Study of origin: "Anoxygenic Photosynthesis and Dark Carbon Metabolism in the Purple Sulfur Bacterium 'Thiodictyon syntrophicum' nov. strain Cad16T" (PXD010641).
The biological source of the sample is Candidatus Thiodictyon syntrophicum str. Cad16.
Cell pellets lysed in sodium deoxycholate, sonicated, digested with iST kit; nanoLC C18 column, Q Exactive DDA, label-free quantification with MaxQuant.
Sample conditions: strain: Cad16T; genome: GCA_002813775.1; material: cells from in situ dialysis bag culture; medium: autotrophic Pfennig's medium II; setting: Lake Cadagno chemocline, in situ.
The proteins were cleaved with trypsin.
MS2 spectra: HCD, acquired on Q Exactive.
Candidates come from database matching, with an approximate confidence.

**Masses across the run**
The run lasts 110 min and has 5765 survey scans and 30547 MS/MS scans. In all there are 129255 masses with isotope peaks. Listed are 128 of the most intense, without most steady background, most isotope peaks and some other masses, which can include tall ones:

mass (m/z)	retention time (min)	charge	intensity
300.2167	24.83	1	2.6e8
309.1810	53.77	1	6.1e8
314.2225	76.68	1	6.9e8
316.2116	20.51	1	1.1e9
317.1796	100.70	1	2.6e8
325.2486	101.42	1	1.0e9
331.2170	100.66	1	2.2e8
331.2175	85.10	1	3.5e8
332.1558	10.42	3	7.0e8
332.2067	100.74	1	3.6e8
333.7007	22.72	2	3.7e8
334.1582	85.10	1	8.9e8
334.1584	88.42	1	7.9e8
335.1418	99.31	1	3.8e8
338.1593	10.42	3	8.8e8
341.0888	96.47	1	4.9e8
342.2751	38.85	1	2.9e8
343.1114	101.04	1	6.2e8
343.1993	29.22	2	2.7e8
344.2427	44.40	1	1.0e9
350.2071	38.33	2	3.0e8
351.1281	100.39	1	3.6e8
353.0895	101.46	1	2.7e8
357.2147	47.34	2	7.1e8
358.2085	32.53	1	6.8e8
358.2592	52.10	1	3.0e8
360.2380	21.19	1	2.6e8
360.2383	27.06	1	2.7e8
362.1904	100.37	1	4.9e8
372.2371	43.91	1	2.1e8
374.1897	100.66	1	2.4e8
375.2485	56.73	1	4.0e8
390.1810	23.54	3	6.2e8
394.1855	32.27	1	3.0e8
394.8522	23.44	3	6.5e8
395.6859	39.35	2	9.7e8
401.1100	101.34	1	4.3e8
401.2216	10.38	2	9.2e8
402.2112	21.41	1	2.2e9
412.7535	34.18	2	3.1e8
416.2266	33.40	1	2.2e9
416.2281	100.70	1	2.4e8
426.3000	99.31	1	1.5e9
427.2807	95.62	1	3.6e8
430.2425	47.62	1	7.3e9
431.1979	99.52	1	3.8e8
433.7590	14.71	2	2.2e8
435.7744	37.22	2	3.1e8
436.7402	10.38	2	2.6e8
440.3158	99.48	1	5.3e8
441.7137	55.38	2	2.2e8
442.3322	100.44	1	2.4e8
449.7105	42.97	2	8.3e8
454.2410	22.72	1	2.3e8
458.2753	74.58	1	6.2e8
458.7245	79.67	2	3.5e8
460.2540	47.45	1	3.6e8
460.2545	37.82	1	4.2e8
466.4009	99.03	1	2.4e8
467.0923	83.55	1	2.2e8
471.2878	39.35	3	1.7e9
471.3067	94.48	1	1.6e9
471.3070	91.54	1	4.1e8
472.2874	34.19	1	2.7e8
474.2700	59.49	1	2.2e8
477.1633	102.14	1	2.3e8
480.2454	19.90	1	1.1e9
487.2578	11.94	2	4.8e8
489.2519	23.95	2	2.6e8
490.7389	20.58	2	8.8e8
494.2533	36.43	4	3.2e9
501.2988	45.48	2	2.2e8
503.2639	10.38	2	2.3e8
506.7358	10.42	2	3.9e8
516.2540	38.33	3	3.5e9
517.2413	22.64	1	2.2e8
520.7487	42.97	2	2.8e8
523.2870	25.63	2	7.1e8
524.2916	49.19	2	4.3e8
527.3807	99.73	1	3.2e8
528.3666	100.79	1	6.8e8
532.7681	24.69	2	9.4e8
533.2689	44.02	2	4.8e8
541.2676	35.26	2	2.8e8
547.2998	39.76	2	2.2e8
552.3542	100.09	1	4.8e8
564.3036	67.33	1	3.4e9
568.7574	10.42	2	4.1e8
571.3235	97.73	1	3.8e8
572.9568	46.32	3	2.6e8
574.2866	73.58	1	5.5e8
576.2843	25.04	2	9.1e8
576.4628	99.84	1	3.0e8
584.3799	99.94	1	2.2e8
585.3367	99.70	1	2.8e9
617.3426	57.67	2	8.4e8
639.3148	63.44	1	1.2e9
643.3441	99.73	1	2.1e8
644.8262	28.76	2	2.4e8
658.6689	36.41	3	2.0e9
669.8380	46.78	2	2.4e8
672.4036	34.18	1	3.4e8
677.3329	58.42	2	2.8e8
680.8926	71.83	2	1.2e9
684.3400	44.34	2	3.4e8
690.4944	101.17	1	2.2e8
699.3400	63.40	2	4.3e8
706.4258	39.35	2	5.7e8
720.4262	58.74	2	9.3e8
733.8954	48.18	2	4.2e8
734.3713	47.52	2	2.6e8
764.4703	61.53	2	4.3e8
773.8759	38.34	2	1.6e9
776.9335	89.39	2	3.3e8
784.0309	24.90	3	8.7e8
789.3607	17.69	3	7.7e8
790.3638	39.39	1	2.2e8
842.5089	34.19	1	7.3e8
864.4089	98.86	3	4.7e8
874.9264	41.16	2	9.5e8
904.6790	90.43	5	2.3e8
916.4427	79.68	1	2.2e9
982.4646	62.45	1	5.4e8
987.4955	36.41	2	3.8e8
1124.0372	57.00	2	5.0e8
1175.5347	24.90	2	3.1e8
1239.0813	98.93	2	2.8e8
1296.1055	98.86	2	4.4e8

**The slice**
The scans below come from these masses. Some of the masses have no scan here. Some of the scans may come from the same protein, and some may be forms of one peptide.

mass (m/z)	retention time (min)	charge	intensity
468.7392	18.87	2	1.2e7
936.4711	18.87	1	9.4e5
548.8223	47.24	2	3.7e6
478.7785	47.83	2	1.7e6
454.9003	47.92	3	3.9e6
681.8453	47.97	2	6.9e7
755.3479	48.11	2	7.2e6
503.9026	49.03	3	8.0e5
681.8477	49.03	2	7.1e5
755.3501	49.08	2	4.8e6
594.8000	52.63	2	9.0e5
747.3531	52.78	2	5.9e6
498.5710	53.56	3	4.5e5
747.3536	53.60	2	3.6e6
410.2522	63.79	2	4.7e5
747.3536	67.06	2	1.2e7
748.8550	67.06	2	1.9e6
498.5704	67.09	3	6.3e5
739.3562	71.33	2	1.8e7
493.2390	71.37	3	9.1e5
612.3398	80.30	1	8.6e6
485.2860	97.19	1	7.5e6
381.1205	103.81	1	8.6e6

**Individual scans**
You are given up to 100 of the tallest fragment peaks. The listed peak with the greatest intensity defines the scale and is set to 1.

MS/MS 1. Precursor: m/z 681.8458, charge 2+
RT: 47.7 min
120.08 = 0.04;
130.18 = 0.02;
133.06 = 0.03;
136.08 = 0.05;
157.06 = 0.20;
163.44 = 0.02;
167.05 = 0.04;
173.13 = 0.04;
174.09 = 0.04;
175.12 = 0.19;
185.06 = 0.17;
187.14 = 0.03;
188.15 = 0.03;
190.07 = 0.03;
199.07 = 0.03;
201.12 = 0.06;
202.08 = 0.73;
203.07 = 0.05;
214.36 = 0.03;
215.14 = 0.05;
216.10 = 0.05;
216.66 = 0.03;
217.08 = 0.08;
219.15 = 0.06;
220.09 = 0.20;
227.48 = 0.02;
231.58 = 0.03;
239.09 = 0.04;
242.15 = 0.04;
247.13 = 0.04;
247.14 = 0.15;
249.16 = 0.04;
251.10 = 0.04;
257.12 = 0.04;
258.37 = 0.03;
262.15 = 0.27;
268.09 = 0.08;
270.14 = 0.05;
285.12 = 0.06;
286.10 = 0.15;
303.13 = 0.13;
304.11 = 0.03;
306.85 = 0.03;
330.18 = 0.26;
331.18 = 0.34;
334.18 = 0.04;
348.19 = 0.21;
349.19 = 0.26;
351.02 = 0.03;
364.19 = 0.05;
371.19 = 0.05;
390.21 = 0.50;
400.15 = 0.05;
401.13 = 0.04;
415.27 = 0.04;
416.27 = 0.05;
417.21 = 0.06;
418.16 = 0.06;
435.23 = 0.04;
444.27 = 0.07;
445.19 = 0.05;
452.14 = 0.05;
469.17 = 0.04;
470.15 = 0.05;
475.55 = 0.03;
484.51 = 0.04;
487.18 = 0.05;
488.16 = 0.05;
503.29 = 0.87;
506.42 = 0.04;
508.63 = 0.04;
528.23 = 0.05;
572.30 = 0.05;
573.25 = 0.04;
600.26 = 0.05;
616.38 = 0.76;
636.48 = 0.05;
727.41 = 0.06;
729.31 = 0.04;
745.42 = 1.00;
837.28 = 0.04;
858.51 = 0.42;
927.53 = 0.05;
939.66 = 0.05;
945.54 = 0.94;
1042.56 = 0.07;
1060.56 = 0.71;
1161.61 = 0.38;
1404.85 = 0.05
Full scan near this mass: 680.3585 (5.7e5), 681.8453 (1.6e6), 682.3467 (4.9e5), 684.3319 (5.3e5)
Proposed peptide: SNTDSLEIIQSR, probability 99%
Marked peaks: 173.13 -> SL-28 internal, 174.09 -> a2, 175.12 -> y1, 185.06 -> b2-17, 199.07 -> TD-18 internal, 201.12 -> SL internal, 202.08 -> b2, 203.07 -> DS internal, 216.10 -> NT internal, 217.08 -> TD internal, 242.15 -> IQ internal, 262.15 -> y2, 285.12 -> b3-18, 286.10 -> b3-17, 303.13 -> b3, 304.11 -> TDS internal, 390.21 -> y3, 400.15 -> b4-18, 401.13 -> b4-17, 418.16 -> b4, 445.19 -> DSLE internal, 487.18 -> b5-18, 488.16 -> b5-17, 503.29 -> y4, 572.30 -> y10-18^2, 600.26 -> b6-18, 616.38 -> y5, 727.41 -> y6-18, 729.31 -> b7-18, 745.42 -> y6, 858.51 -> y7, 945.54 -> y8, 1042.56 -> y9-18, 1060.56 -> y9, 1161.61 -> y10

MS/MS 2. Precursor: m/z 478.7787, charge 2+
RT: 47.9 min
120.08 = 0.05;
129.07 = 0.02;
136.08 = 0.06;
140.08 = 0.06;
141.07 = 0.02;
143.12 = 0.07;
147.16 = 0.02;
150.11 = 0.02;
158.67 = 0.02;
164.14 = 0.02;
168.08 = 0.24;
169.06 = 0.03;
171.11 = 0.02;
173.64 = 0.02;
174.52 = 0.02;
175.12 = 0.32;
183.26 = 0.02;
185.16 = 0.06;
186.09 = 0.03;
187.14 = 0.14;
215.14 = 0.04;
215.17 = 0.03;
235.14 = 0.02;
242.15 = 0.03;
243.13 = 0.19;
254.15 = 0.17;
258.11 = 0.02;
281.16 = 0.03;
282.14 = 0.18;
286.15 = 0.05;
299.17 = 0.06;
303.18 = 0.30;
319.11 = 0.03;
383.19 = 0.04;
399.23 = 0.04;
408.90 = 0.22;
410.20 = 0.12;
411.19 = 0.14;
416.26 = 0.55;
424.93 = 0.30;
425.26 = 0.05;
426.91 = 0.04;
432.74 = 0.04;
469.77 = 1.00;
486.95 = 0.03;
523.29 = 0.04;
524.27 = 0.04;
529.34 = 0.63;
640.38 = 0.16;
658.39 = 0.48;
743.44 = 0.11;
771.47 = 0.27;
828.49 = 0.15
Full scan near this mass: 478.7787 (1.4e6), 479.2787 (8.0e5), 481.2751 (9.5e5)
Proposed peptide: QGLELLQR, probability 99%
Marked peaks: 143.12 -> GL-28 internal, 168.08 -> b2-18, 169.06 -> b2-17, 171.11 -> GL internal, 175.12 -> y1, 186.09 -> b2, 215.14 -> LE-28 internal, 242.15 -> LQ internal, 243.13 -> LE internal, 281.16 -> b3-18, 282.14 -> b3-17, 286.15 -> y2-17, 299.17 -> b3, 303.18 -> y2, 399.23 -> y3-17, 410.20 -> b4-18, 411.19 -> b4-17, 416.26 -> y3, 469.77 -> precursor-18^2, 523.29 -> b5-18, 524.27 -> b5-17, 529.34 -> y4, 640.38 -> y5-18, 658.39 -> y5, 771.47 -> y6, 828.49 -> y7

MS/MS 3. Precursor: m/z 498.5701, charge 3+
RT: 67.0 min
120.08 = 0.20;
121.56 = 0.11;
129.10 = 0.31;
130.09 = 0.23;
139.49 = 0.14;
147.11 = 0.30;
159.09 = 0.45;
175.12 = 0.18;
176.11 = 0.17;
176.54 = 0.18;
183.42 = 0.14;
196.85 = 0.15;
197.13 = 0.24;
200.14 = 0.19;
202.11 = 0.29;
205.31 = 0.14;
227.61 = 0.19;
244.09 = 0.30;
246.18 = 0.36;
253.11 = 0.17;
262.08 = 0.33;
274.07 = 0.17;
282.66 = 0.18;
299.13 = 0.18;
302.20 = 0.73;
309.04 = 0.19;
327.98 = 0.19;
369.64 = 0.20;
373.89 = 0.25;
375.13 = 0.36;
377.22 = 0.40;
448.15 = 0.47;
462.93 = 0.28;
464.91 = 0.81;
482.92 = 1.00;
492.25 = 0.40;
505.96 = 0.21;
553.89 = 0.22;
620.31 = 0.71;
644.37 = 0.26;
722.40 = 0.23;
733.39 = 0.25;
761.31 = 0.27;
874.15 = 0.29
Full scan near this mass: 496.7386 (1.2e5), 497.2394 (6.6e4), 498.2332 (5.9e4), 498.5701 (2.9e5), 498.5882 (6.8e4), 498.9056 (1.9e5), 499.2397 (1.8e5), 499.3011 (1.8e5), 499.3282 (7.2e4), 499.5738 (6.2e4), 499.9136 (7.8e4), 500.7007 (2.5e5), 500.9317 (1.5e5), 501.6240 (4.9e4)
Proposed peptide: M[Oxidation]NEGLAEIQDMVK, probability 99%
Marked peaks: 129.10 -> y1-18, 130.09 -> y1-17, 147.11 -> y1, 246.18 -> y2, 262.08 -> b2, 375.13 -> QDM internal, 377.22 -> y3, 448.15 -> b4, 492.25 -> y4, 620.31 -> y5, 733.39 -> y6, 761.31 -> b7

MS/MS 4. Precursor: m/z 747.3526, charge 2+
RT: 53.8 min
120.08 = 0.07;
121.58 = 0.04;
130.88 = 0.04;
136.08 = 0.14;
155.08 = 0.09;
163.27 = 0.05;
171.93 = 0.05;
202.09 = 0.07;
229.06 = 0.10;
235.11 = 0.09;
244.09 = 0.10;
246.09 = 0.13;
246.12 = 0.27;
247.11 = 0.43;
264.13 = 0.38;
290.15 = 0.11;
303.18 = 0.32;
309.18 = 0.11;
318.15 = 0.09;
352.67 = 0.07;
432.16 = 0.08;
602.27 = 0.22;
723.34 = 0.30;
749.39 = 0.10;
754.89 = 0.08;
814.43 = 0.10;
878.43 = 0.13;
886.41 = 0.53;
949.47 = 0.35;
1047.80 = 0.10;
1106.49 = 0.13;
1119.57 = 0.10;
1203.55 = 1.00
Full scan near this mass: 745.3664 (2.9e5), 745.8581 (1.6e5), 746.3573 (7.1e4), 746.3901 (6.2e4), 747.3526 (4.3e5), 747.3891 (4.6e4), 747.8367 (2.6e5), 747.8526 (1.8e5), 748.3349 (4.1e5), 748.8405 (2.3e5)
Proposed peptide: MNEGLAEIQDM[Oxidation]VK, probability 99%
Marked peaks: 229.06 -> b2-17, 246.09 -> b2, 432.16 -> b4, 749.39 -> y6, 814.43 -> y7-64, 878.43 -> y7, 949.47 -> y8, 1119.57 -> y10
Likely co-fragmented peptide: QYPGYYFTGDGAR (2+, m/z 747.83): 303.18 -> y3, 723.34 -> y7, 886.41 -> y8, 1106.49 -> y10, 1203.55 -> y11

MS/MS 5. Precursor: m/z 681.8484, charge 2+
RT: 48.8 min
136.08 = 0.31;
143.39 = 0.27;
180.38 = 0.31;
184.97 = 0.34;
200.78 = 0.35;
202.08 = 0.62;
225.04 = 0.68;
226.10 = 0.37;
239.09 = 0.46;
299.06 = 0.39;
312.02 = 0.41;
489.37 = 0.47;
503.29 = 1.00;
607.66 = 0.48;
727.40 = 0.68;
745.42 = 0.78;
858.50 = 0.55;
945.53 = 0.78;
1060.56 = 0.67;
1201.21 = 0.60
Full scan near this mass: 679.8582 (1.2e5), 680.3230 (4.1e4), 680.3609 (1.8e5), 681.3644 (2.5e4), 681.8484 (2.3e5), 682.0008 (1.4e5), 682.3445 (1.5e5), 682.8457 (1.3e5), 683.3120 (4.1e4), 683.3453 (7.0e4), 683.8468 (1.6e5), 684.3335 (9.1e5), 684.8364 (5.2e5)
The same precursor as scan 1. Shared peaks include scan 1's b2, y4, y6, y7, y8 and y9.
Proposed peptide: SNTDSLEIIQSR, probability 99%
Marked peaks: 202.08 -> b2, 503.29 -> y4, 727.40 -> y6-18, 745.42 -> y6, 858.50 -> y7, 945.53 -> y8, 1060.56 -> y9

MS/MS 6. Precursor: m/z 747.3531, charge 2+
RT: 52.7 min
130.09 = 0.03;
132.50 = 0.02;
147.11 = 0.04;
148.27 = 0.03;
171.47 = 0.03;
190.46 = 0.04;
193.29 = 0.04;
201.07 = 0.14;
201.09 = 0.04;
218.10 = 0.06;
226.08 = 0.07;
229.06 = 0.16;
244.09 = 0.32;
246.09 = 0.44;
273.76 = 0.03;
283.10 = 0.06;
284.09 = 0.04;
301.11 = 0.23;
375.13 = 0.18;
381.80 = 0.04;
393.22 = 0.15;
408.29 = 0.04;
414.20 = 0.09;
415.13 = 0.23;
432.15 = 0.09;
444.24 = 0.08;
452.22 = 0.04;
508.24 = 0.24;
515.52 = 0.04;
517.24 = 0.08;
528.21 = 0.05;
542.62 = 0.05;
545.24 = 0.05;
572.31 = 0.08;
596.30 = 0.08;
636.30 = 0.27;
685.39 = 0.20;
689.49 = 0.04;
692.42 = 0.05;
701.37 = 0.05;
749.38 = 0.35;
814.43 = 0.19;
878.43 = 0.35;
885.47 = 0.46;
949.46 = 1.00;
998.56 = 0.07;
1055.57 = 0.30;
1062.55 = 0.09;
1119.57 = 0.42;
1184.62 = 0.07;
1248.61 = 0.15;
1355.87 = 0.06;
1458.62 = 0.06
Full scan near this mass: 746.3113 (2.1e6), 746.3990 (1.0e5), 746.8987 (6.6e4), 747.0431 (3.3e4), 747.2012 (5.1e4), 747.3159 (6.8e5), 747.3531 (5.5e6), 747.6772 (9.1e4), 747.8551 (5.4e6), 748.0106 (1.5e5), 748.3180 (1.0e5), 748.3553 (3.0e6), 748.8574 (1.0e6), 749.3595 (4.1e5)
The same precursor as scan 4. Recurring here: scan 4's b2, b4, y6, y7, y8 and y10.
Proposed peptide: MNEGLAEIQDM[Oxidation]VK, probability 99%
Marked peaks: 130.09 -> y1-17, 147.11 -> y1, 201.09 -> AE internal, 218.10 -> a2, 226.08 -> NE-18 internal, 229.06 -> b2-17, 244.09 -> NE internal, 246.09 -> b2, 283.10 -> NEG-18 internal, 301.11 -> NEG internal, 375.13 -> b3, 393.22 -> y3, 414.20 -> NEGL internal, 415.13 -> b4-17, 432.15 -> b4, 444.24 -> y4-64, 508.24 -> y4, 517.24 -> a5, 528.21 -> b5-17, 545.24 -> b5, 572.31 -> y5-64, 636.30 -> y5, 685.39 -> y6-64, 749.38 -> y6, 814.43 -> y7-64, 878.43 -> y7, 885.47 -> y8-64, 949.46 -> y8, 998.56 -> y9-64, 1055.57 -> y10-64, 1062.55 -> y9, 1119.57 -> y10, 1184.62 -> y11-64, 1248.61 -> y11

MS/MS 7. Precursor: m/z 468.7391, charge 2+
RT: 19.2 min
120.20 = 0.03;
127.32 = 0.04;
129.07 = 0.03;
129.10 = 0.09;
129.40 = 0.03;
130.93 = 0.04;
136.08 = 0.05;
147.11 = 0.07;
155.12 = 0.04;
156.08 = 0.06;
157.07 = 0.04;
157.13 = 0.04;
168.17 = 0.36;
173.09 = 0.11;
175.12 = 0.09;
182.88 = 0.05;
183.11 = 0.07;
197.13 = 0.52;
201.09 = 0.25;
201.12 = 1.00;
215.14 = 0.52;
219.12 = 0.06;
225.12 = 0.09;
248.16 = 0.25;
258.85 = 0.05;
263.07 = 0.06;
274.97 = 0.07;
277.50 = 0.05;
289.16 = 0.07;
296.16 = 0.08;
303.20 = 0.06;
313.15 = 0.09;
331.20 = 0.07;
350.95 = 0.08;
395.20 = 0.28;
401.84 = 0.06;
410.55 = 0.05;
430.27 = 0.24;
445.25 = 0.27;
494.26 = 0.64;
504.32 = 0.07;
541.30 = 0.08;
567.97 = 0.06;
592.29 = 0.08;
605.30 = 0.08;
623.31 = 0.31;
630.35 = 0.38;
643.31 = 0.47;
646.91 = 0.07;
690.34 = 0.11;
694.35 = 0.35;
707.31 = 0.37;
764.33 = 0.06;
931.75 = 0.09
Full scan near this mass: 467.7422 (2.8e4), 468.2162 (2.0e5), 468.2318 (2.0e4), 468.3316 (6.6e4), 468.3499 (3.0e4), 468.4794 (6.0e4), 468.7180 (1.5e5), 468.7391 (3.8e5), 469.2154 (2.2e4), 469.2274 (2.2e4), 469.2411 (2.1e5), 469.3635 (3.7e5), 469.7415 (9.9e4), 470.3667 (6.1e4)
Proposed peptide: ELAEVM[Oxidation]TK, probability 99%
Marked peaks: 129.10 -> y1-18, 147.11 -> y1, 215.14 -> a2, 225.12 -> b2-18, 248.16 -> y2, 296.16 -> b3-18, 331.20 -> y3-64, 395.20 -> y3, 430.27 -> y4-64, 494.26 -> y4, 605.30 -> y5-18, 623.31 -> y5, 630.35 -> y6-64, 694.35 -> y6

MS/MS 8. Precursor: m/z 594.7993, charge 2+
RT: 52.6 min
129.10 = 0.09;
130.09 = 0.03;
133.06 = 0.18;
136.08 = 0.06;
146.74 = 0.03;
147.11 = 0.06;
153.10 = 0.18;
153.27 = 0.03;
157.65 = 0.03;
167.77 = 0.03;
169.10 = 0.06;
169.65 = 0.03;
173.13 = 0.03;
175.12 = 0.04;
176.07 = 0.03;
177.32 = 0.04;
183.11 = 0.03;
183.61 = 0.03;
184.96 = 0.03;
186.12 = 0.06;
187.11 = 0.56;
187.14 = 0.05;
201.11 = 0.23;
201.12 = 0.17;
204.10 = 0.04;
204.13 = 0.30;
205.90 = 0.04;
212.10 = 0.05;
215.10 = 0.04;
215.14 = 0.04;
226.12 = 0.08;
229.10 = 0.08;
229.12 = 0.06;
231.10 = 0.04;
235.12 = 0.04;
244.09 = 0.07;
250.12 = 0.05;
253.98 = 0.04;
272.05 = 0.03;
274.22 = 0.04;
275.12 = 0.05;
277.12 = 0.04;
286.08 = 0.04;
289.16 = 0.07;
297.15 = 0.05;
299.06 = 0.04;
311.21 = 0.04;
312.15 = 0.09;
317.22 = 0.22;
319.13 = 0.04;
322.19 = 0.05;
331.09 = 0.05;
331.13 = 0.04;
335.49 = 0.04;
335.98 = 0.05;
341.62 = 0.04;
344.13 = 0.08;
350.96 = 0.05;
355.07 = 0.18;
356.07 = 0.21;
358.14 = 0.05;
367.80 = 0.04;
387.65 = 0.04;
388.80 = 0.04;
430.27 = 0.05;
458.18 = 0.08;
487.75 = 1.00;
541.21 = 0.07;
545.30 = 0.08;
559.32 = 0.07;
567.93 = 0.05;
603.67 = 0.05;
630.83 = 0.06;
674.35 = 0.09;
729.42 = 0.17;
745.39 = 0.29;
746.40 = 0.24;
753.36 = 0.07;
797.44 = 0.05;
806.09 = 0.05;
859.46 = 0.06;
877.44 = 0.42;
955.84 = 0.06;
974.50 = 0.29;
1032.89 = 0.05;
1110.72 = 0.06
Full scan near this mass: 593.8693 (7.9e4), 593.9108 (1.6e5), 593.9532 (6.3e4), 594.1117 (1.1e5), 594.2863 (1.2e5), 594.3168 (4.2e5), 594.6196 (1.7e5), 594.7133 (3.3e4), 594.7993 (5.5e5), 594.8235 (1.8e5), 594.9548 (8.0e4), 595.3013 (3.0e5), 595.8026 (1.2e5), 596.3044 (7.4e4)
Proposed peptide: DVPMDNTVLGK, probability 99%
Marked peaks: 129.10 -> y1-18, 130.09 -> y1-17, 147.11 -> y1, 186.12 -> y2-18, 187.11 -> a2, 204.13 -> y2, 215.10 -> b2, 312.15 -> b3, 317.22 -> y3, 331.13 -> DNT internal, 344.13 -> PMD internal, 487.75 -> y9^2, 746.40 -> y7, 877.44 -> y8, 974.50 -> y9

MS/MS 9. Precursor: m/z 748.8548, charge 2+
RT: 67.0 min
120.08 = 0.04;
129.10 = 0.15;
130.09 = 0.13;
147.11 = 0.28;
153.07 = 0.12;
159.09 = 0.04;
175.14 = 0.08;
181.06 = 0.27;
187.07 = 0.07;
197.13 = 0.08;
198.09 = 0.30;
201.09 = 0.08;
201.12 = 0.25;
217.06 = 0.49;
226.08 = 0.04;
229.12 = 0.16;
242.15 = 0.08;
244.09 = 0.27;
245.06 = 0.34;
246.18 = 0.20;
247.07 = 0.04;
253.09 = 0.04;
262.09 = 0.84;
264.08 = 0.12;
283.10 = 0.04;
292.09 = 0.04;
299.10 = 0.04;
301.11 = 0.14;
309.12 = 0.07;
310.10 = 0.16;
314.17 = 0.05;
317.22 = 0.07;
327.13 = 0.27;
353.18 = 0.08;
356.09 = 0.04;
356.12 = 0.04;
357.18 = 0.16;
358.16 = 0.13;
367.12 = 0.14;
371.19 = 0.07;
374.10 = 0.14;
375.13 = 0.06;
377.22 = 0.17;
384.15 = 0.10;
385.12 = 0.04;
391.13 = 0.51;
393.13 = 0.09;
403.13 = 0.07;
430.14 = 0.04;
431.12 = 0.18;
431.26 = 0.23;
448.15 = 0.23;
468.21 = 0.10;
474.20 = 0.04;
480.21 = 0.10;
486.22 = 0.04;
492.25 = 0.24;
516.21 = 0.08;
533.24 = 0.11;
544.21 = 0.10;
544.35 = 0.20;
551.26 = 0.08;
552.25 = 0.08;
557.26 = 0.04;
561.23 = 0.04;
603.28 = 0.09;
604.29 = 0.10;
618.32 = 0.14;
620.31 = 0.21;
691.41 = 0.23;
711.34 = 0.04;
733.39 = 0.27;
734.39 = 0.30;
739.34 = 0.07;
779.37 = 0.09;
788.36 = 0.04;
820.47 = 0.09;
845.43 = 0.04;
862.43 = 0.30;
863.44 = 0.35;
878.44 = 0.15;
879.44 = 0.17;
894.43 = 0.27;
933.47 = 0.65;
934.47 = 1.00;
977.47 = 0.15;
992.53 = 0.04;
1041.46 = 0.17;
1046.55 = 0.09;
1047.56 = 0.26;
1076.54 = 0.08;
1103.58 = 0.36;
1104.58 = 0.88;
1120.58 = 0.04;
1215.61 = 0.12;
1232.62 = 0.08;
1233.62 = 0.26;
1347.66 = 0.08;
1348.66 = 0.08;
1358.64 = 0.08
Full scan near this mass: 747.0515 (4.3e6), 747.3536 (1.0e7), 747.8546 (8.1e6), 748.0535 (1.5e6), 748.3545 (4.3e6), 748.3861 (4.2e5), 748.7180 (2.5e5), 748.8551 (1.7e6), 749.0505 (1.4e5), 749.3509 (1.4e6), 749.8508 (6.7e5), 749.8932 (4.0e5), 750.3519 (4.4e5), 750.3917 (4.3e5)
Proposed peptide: M[Oxidation]NEGLAEIQDMVK as its M+3 isotope, probability 99%
Marked peaks: 129.10 -> y1-18, 130.09 -> y1-17, 147.11 -> y1, 198.09 -> b2-64, 242.15 -> GLA internal, 245.06 -> b2-17, 246.18 -> y2, 262.09 -> b2, 283.10 -> NEG-18 internal, 301.11 -> NEG internal, 314.17 -> LAE internal, 327.13 -> b3-64, 353.18 -> EIQ-18 internal, 357.18 -> IQD internal, 371.19 -> EIQ internal, 374.10 -> b3-17, 375.13 -> QDM internal, 377.22 -> y3, 384.15 -> b4-64, 391.13 -> b3, 430.14 -> b4-18, 431.12 -> b4-17, 448.15 -> b4, 474.20 -> QDMV internal, 486.22 -> EIQD internal, 492.25 -> y4, 533.24 -> a5, 544.21 -> b5-17, 561.23 -> b5, 603.28 -> y5-17, 604.29 -> y5-17 13C, 620.31 -> y5, 733.39 -> y6, 734.39 -> y6 13C, 862.43 -> y7, 863.44 -> y7 13C, 933.47 -> y8, 934.47 -> y8 13C, 1046.55 -> y9, 1047.56 -> y9 13C, 1103.58 -> y10, 1104.58 -> y10 13C, 1232.62 -> y11, 1233.62 -> y11 13C

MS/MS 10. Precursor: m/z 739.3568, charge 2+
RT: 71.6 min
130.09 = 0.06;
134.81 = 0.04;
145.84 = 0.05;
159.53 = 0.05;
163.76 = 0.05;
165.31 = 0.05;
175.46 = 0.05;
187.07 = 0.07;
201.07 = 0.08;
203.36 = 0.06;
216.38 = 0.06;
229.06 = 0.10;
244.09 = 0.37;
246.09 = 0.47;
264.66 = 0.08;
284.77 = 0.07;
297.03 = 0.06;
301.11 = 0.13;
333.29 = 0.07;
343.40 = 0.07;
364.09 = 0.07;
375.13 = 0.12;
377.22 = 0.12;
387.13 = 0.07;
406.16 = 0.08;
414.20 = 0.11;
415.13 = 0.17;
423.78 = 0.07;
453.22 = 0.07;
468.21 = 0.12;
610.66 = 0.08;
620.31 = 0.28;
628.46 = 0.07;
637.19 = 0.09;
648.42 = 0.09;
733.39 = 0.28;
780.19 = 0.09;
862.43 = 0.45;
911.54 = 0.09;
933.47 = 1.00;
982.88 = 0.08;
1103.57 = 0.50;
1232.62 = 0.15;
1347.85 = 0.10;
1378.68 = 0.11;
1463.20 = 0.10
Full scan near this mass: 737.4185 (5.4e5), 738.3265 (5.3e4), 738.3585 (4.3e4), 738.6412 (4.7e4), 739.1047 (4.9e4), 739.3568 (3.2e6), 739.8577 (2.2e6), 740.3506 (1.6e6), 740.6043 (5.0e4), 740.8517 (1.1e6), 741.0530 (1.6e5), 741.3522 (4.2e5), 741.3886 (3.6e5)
Relative to scan 3, the neutral mass is about 15.99 Da lighter. The peaks in common include scan 3's y3, y5 and y6. Shifted by that mass: that scan's b2 to 246.09.
Proposed peptide: MNEGLAEIQDMVK, probability 99%
Marked peaks: 130.09 -> y1-17, 187.07 -> EG internal, 229.06 -> b2-17, 244.09 -> NE internal, 246.09 -> b2, 301.11 -> NEG internal, 375.13 -> b3, 377.22 -> y3, 414.20 -> NEGL internal, 415.13 -> b4-17, 620.31 -> y5, 733.39 -> y6, 862.43 -> y7, 933.47 -> y8, 1103.57 -> y10, 1232.62 -> y11

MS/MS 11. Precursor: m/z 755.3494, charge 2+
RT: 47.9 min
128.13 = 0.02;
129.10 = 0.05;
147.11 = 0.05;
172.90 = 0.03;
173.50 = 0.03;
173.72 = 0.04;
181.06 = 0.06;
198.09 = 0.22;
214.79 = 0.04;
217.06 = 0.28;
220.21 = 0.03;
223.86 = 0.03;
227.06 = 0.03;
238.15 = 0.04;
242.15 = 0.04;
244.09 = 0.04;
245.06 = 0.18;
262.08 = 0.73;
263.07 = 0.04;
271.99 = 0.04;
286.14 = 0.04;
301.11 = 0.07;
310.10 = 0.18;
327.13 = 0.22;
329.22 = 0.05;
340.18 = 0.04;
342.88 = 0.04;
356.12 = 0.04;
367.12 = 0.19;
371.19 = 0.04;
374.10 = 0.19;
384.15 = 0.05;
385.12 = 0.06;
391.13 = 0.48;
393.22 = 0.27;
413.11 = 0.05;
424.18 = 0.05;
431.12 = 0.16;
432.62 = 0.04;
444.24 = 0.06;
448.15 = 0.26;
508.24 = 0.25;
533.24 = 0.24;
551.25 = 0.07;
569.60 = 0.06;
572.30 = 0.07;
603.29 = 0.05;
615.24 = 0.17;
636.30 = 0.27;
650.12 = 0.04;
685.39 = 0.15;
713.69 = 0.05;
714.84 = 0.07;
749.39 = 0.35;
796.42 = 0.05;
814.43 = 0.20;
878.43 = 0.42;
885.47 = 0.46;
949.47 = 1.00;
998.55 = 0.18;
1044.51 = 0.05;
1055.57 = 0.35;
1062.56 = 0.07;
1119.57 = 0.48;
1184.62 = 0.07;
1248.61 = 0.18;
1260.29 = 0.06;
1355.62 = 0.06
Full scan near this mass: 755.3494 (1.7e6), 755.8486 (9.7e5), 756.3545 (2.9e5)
Against scan 6, this peptide measures about 15.99 Da heavier. Recurring here: scan 6's y4, y5, y6, y7, y8, y9, y10 and y11. Moved by the same mass: that scan's b2 to 262.08, b3 to 391.13, b4 to 448.15.
Proposed peptide: M[Oxidation]NEGLAEIQDM[Oxidation]VK, probability 99%
Marked peaks: 129.10 -> y1-18, 147.11 -> y1, 198.09 -> b2-64, 242.15 -> IQ internal, 244.09 -> NE internal, 245.06 -> b2-17, 262.08 -> b2, 263.07 -> DM[Oxidation] internal, 301.11 -> NEG internal, 327.13 -> b3-64, 329.22 -> y3-64, 371.19 -> EIQ internal, 374.10 -> b3-17, 384.15 -> b4-64, 391.13 -> b3, 393.22 -> y3, 431.12 -> b4-17, 444.24 -> y4-64, 448.15 -> b4, 508.24 -> y4, 572.30 -> y5-64, 615.24 -> b6-17, 636.30 -> y5, 685.39 -> y6-64, 749.39 -> y6, 814.43 -> y7-64, 878.43 -> y7, 885.47 -> y8-64, 949.47 -> y8, 998.55 -> y9-64, 1055.57 -> y10-64, 1062.56 -> y9, 1119.57 -> y10, 1184.62 -> y11-64, 1248.61 -> y11

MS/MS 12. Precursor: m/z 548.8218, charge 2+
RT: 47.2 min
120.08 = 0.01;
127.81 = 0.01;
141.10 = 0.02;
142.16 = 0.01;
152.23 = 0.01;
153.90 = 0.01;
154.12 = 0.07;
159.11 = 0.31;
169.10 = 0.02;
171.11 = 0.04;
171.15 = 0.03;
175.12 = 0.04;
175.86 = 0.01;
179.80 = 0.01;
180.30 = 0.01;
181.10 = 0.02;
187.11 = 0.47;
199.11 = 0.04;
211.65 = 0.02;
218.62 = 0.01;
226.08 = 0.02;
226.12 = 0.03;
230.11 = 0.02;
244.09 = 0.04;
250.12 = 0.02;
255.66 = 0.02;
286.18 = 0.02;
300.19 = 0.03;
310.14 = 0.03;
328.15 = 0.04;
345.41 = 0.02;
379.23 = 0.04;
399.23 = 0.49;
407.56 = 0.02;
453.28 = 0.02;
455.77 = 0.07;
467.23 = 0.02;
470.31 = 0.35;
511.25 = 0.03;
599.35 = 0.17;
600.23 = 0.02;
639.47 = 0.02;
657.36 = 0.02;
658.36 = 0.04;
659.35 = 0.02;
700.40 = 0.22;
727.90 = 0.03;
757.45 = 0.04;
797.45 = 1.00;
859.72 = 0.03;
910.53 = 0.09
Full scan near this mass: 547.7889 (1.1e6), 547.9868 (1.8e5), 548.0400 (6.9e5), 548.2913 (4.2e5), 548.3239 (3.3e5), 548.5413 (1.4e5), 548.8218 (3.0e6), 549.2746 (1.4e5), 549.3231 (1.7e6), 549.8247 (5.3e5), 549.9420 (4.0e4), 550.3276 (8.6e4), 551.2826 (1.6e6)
Proposed peptide: SVLPTEPVVR, probability 99%
Marked peaks: 159.11 -> a2, 169.10 -> b2-18, 171.11 -> PT-28 internal, 175.12 -> y1, 181.10 -> PT-18 internal, 187.11 -> b2, 199.11 -> PT internal, 300.19 -> b3, 310.14 -> PTE-18 internal, 328.15 -> PTE internal, 399.23 -> y7^2, 453.28 -> y4-17, 455.77 -> y8^2, 470.31 -> y4, 599.35 -> y5, 700.40 -> y6, 797.45 -> y7, 910.53 -> y8

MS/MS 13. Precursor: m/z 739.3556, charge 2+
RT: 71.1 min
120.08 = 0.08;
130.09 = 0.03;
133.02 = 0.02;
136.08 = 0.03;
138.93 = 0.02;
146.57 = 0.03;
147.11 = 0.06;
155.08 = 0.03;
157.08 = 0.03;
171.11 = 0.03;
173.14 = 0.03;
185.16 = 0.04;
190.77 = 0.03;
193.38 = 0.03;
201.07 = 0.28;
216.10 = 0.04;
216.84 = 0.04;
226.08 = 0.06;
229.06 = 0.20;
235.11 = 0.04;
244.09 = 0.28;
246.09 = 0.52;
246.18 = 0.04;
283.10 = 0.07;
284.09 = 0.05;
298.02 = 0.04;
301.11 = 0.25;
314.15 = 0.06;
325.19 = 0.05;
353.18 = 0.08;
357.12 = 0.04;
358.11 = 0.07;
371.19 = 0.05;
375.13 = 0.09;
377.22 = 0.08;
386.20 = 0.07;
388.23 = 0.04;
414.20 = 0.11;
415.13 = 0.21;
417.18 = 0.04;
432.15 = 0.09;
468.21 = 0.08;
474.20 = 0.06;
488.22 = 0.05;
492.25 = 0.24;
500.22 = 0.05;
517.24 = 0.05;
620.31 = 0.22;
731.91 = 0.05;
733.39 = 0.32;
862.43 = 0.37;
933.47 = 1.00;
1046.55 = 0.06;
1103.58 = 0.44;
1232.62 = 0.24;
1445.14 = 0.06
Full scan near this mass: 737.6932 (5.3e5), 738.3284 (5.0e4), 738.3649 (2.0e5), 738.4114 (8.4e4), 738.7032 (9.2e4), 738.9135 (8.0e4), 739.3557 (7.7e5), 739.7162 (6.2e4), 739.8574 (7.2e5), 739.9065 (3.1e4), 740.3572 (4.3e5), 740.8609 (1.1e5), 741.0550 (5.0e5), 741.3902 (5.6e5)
The same precursor as scan 10. Recurring here: that scan's b3, y3, y5, y6, y7, y8, y10 and y11.
Proposed peptide: MNEGLAEIQDMVK, probability 99%
Marked peaks: 130.09 -> y1-17, 147.11 -> y1, 171.11 -> GL internal, 216.10 -> NE-28 internal, 226.08 -> NE-18 internal, 229.06 -> b2-17, 244.09 -> NE internal, 246.09 -> b2, 246.18 -> y2, 283.10 -> NEG-18 internal, 301.11 -> NEG internal, 353.18 -> EIQ-18 internal, 357.12 -> b3-18, 358.11 -> b3-17, 371.19 -> EIQ internal, 375.13 -> b3, 377.22 -> y3, 414.20 -> NEGL internal, 415.13 -> b4-17, 432.15 -> b4, 474.20 -> QDMV internal, 488.22 -> IQDM internal, 492.25 -> y4, 620.31 -> y5, 733.39 -> y6, 862.43 -> y7, 933.47 -> y8, 1046.55 -> y9, 1103.58 -> y10, 1232.62 -> y11

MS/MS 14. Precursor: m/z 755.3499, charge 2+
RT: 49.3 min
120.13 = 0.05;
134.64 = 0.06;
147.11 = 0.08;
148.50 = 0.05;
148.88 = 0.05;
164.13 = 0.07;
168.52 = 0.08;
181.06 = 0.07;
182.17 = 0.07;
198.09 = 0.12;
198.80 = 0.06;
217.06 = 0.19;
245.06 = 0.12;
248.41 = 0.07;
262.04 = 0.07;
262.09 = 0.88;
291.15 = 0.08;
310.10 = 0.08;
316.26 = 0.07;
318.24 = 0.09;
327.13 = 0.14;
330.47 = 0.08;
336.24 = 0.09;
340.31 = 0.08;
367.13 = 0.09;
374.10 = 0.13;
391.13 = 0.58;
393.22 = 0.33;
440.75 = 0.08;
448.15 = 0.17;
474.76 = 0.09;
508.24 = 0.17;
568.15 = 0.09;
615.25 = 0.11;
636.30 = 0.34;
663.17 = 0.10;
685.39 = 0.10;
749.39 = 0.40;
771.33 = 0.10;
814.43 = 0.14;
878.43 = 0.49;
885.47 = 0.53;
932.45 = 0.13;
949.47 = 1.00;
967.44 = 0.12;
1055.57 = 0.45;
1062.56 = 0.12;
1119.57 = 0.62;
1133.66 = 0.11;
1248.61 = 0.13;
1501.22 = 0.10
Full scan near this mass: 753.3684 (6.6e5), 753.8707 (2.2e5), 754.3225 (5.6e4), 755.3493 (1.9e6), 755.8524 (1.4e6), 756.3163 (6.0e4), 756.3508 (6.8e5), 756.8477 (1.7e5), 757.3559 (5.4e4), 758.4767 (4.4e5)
The same precursor as scan 11. Shared peaks include scan 11's y4, y5, y6, y7, y8, y9, y10 and y11.
Proposed peptide: M[Oxidation]NEGLAEIQDM[Oxidation]VK, probability 99%
Marked peaks: 147.11 -> y1, 198.09 -> b2-64, 245.06 -> b2-17, 262.09 -> b2, 327.13 -> b3-64, 374.10 -> b3-17, 391.13 -> b3, 393.22 -> y3, 448.15 -> b4, 508.24 -> y4, 615.25 -> b6-17, 636.30 -> y5, 685.39 -> y6-64, 749.39 -> y6, 814.43 -> y7-64, 878.43 -> y7, 885.47 -> y8-64, 932.45 -> y8-17, 949.47 -> y8, 1055.57 -> y10-64, 1062.56 -> y9, 1119.57 -> y10, 1248.61 -> y11

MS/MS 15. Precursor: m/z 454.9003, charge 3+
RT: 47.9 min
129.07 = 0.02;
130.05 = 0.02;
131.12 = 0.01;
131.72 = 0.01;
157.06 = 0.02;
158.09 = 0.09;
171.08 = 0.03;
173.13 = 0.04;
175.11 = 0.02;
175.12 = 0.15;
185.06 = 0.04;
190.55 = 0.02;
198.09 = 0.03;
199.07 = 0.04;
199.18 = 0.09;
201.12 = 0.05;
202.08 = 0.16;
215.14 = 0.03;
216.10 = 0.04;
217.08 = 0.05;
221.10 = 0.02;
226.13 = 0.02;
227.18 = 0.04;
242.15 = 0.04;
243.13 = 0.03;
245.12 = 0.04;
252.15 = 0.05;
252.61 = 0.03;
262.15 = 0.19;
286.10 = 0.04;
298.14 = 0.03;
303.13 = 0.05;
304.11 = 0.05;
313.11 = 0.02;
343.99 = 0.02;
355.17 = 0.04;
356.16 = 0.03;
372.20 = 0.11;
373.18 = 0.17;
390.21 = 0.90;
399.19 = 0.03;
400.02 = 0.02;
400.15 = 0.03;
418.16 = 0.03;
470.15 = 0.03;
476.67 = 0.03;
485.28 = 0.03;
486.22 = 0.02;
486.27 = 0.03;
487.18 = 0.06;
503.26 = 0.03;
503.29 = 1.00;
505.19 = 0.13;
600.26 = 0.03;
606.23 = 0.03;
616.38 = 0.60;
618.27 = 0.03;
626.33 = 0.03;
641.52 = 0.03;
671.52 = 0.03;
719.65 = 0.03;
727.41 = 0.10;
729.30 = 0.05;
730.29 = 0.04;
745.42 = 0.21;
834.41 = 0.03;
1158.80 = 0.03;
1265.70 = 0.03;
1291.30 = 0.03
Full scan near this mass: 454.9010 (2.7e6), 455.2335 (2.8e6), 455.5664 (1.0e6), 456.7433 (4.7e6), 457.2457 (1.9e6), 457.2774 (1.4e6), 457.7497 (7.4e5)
The same neutral mass as scan 1, in a different charge state and at about the same time. Shared peaks include scan 1's b3, b4, y1, y2, y3, y4, y5 and y6.
Proposed peptide: SNTDSLEIIQSR, probability 99%
Marked peaks: 158.09 -> y1-17, 173.13 -> SL-28 internal, 175.12 -> y1, 185.06 -> b2-17, 198.09 -> NT-18 internal, 199.07 -> TD-18 internal, 199.18 -> II-28 internal, 201.12 -> SL internal, 202.08 -> b2, 215.14 -> LE-28 internal, 216.10 -> NT internal, 217.08 -> TD internal, 227.18 -> II internal, 242.15 -> IQ internal, 243.13 -> LE internal, 245.12 -> y2-17, 252.15 -> y4^2, 262.15 -> y2, 286.10 -> b3-17, 303.13 -> b3, 304.11 -> TDS internal, 372.20 -> y3-18, 373.18 -> y3-17, 390.21 -> y3, 400.15 -> b4-18, 418.16 -> b4, 485.28 -> y4-18, 486.27 -> y4-17, 487.18 -> b5-18, 503.29 -> y4, 505.19 -> b5, 600.26 -> b6-18, 616.38 -> y5, 618.27 -> b6, 727.41 -> y6-18, 729.30 -> b7-18, 730.29 -> b7-17, 745.42 -> y6

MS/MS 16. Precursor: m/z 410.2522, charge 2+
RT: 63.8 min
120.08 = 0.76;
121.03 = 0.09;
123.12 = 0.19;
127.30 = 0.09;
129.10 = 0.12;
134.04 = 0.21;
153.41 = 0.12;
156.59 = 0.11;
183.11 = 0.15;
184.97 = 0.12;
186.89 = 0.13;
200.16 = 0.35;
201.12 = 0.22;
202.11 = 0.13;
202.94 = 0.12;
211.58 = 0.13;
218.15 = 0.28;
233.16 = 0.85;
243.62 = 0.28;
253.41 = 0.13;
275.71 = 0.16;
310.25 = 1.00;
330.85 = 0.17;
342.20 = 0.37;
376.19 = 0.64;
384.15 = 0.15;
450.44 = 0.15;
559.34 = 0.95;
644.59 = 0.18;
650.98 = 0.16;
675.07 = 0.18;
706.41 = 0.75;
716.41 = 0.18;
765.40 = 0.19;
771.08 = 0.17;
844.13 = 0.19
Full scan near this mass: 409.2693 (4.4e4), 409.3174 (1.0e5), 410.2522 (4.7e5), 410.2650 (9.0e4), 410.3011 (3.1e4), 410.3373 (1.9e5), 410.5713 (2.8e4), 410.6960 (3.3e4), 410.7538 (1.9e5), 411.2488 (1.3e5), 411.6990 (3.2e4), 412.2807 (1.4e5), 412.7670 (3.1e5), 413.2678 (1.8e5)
Proposed peptide: LFDLIAK, probability 95%
Marked peaks: 120.08 -> imm F, 129.10 -> y1-18, 201.12 -> y2-17, 218.15 -> y2, 233.16 -> a2, 342.20 -> DLI internal, 376.19 -> b3, 559.34 -> y5, 706.41 -> y6

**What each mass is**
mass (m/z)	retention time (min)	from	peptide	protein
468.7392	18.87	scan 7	ELAEVM[Oxidation]TK	Phasin domain-containing protein (A0A2K8U534)
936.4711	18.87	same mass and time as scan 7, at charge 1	ELAEVM[Oxidation]TK	Phasin domain-containing protein (A0A2K8U534)
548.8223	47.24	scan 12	SVLPTEPVVR	Glutamate synthase [NADPH] large chain (A0A2K8U3T4)
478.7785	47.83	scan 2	QGLELLQR	Glutamate synthase [NADPH] large chain (A0A2K8U3T4)
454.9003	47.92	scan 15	SNTDSLEIIQSR	Phasin domain-containing protein (A0A2K8U534)
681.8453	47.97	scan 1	SNTDSLEIIQSR	Phasin domain-containing protein (A0A2K8U534)
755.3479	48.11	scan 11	M[Oxidation]NEGLAEIQDM[Oxidation]VK	Phasin domain-containing protein (A0A2K8U534)
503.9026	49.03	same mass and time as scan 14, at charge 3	M[Oxidation]NEGLAEIQDM[Oxidation]VK	Phasin domain-containing protein (A0A2K8U534)
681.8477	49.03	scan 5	SNTDSLEIIQSR	Phasin domain-containing protein (A0A2K8U534)
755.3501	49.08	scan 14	M[Oxidation]NEGLAEIQDM[Oxidation]VK	Phasin domain-containing protein (A0A2K8U534)
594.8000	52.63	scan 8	DVPMDNTVLGK	Glutamate synthase [NADPH] large chain (A0A2K8U3T4)
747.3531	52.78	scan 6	MNEGLAEIQDM[Oxidation]VK	Phasin domain-containing protein (A0A2K8U534)
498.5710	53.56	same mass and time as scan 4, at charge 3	MNEGLAEIQDM[Oxidation]VK	Phasin domain-containing protein (A0A2K8U534)
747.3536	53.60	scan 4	MNEGLAEIQDM[Oxidation]VK	Phasin domain-containing protein (A0A2K8U534)
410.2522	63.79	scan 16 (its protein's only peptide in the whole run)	LFDLIAK	Methyltransferase (A0A2K8U4H9) (rests on one peptide)
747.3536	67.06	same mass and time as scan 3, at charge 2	M[Oxidation]NEGLAEIQDMVK	Phasin domain-containing protein (A0A2K8U534)
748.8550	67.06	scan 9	M[Oxidation]NEGLAEIQDMVK as its M+3 isotope	Phasin domain-containing protein (A0A2K8U534)
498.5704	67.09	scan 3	M[Oxidation]NEGLAEIQDMVK	Phasin domain-containing protein (A0A2K8U534)
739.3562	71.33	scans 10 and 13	MNEGLAEIQDMVK	Phasin domain-containing protein (A0A2K8U534)
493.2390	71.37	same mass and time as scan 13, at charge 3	MNEGLAEIQDMVK	Phasin domain-containing protein (A0A2K8U534)
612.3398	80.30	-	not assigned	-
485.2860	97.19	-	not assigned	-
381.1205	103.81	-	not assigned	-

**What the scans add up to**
- Scans 1, 3, 4, 5, 6, 7, 9, 10, 11, 13, 14 and 15: 3 peptides of Phasin domain-containing protein (THSYN_06765, A0A2K8U534, Candidatus Thiodictyon). These scans cover residues 105-137 of its 142 residues.
- Scans 2, 8 and 12: 3 peptides of Glutamate synthase [NADPH] large chain (THSYN_03205, A0A2K8U3T4, Candidatus Thiodictyon). These scans cover residues 41-48 and 127-147 of its 1555 residues.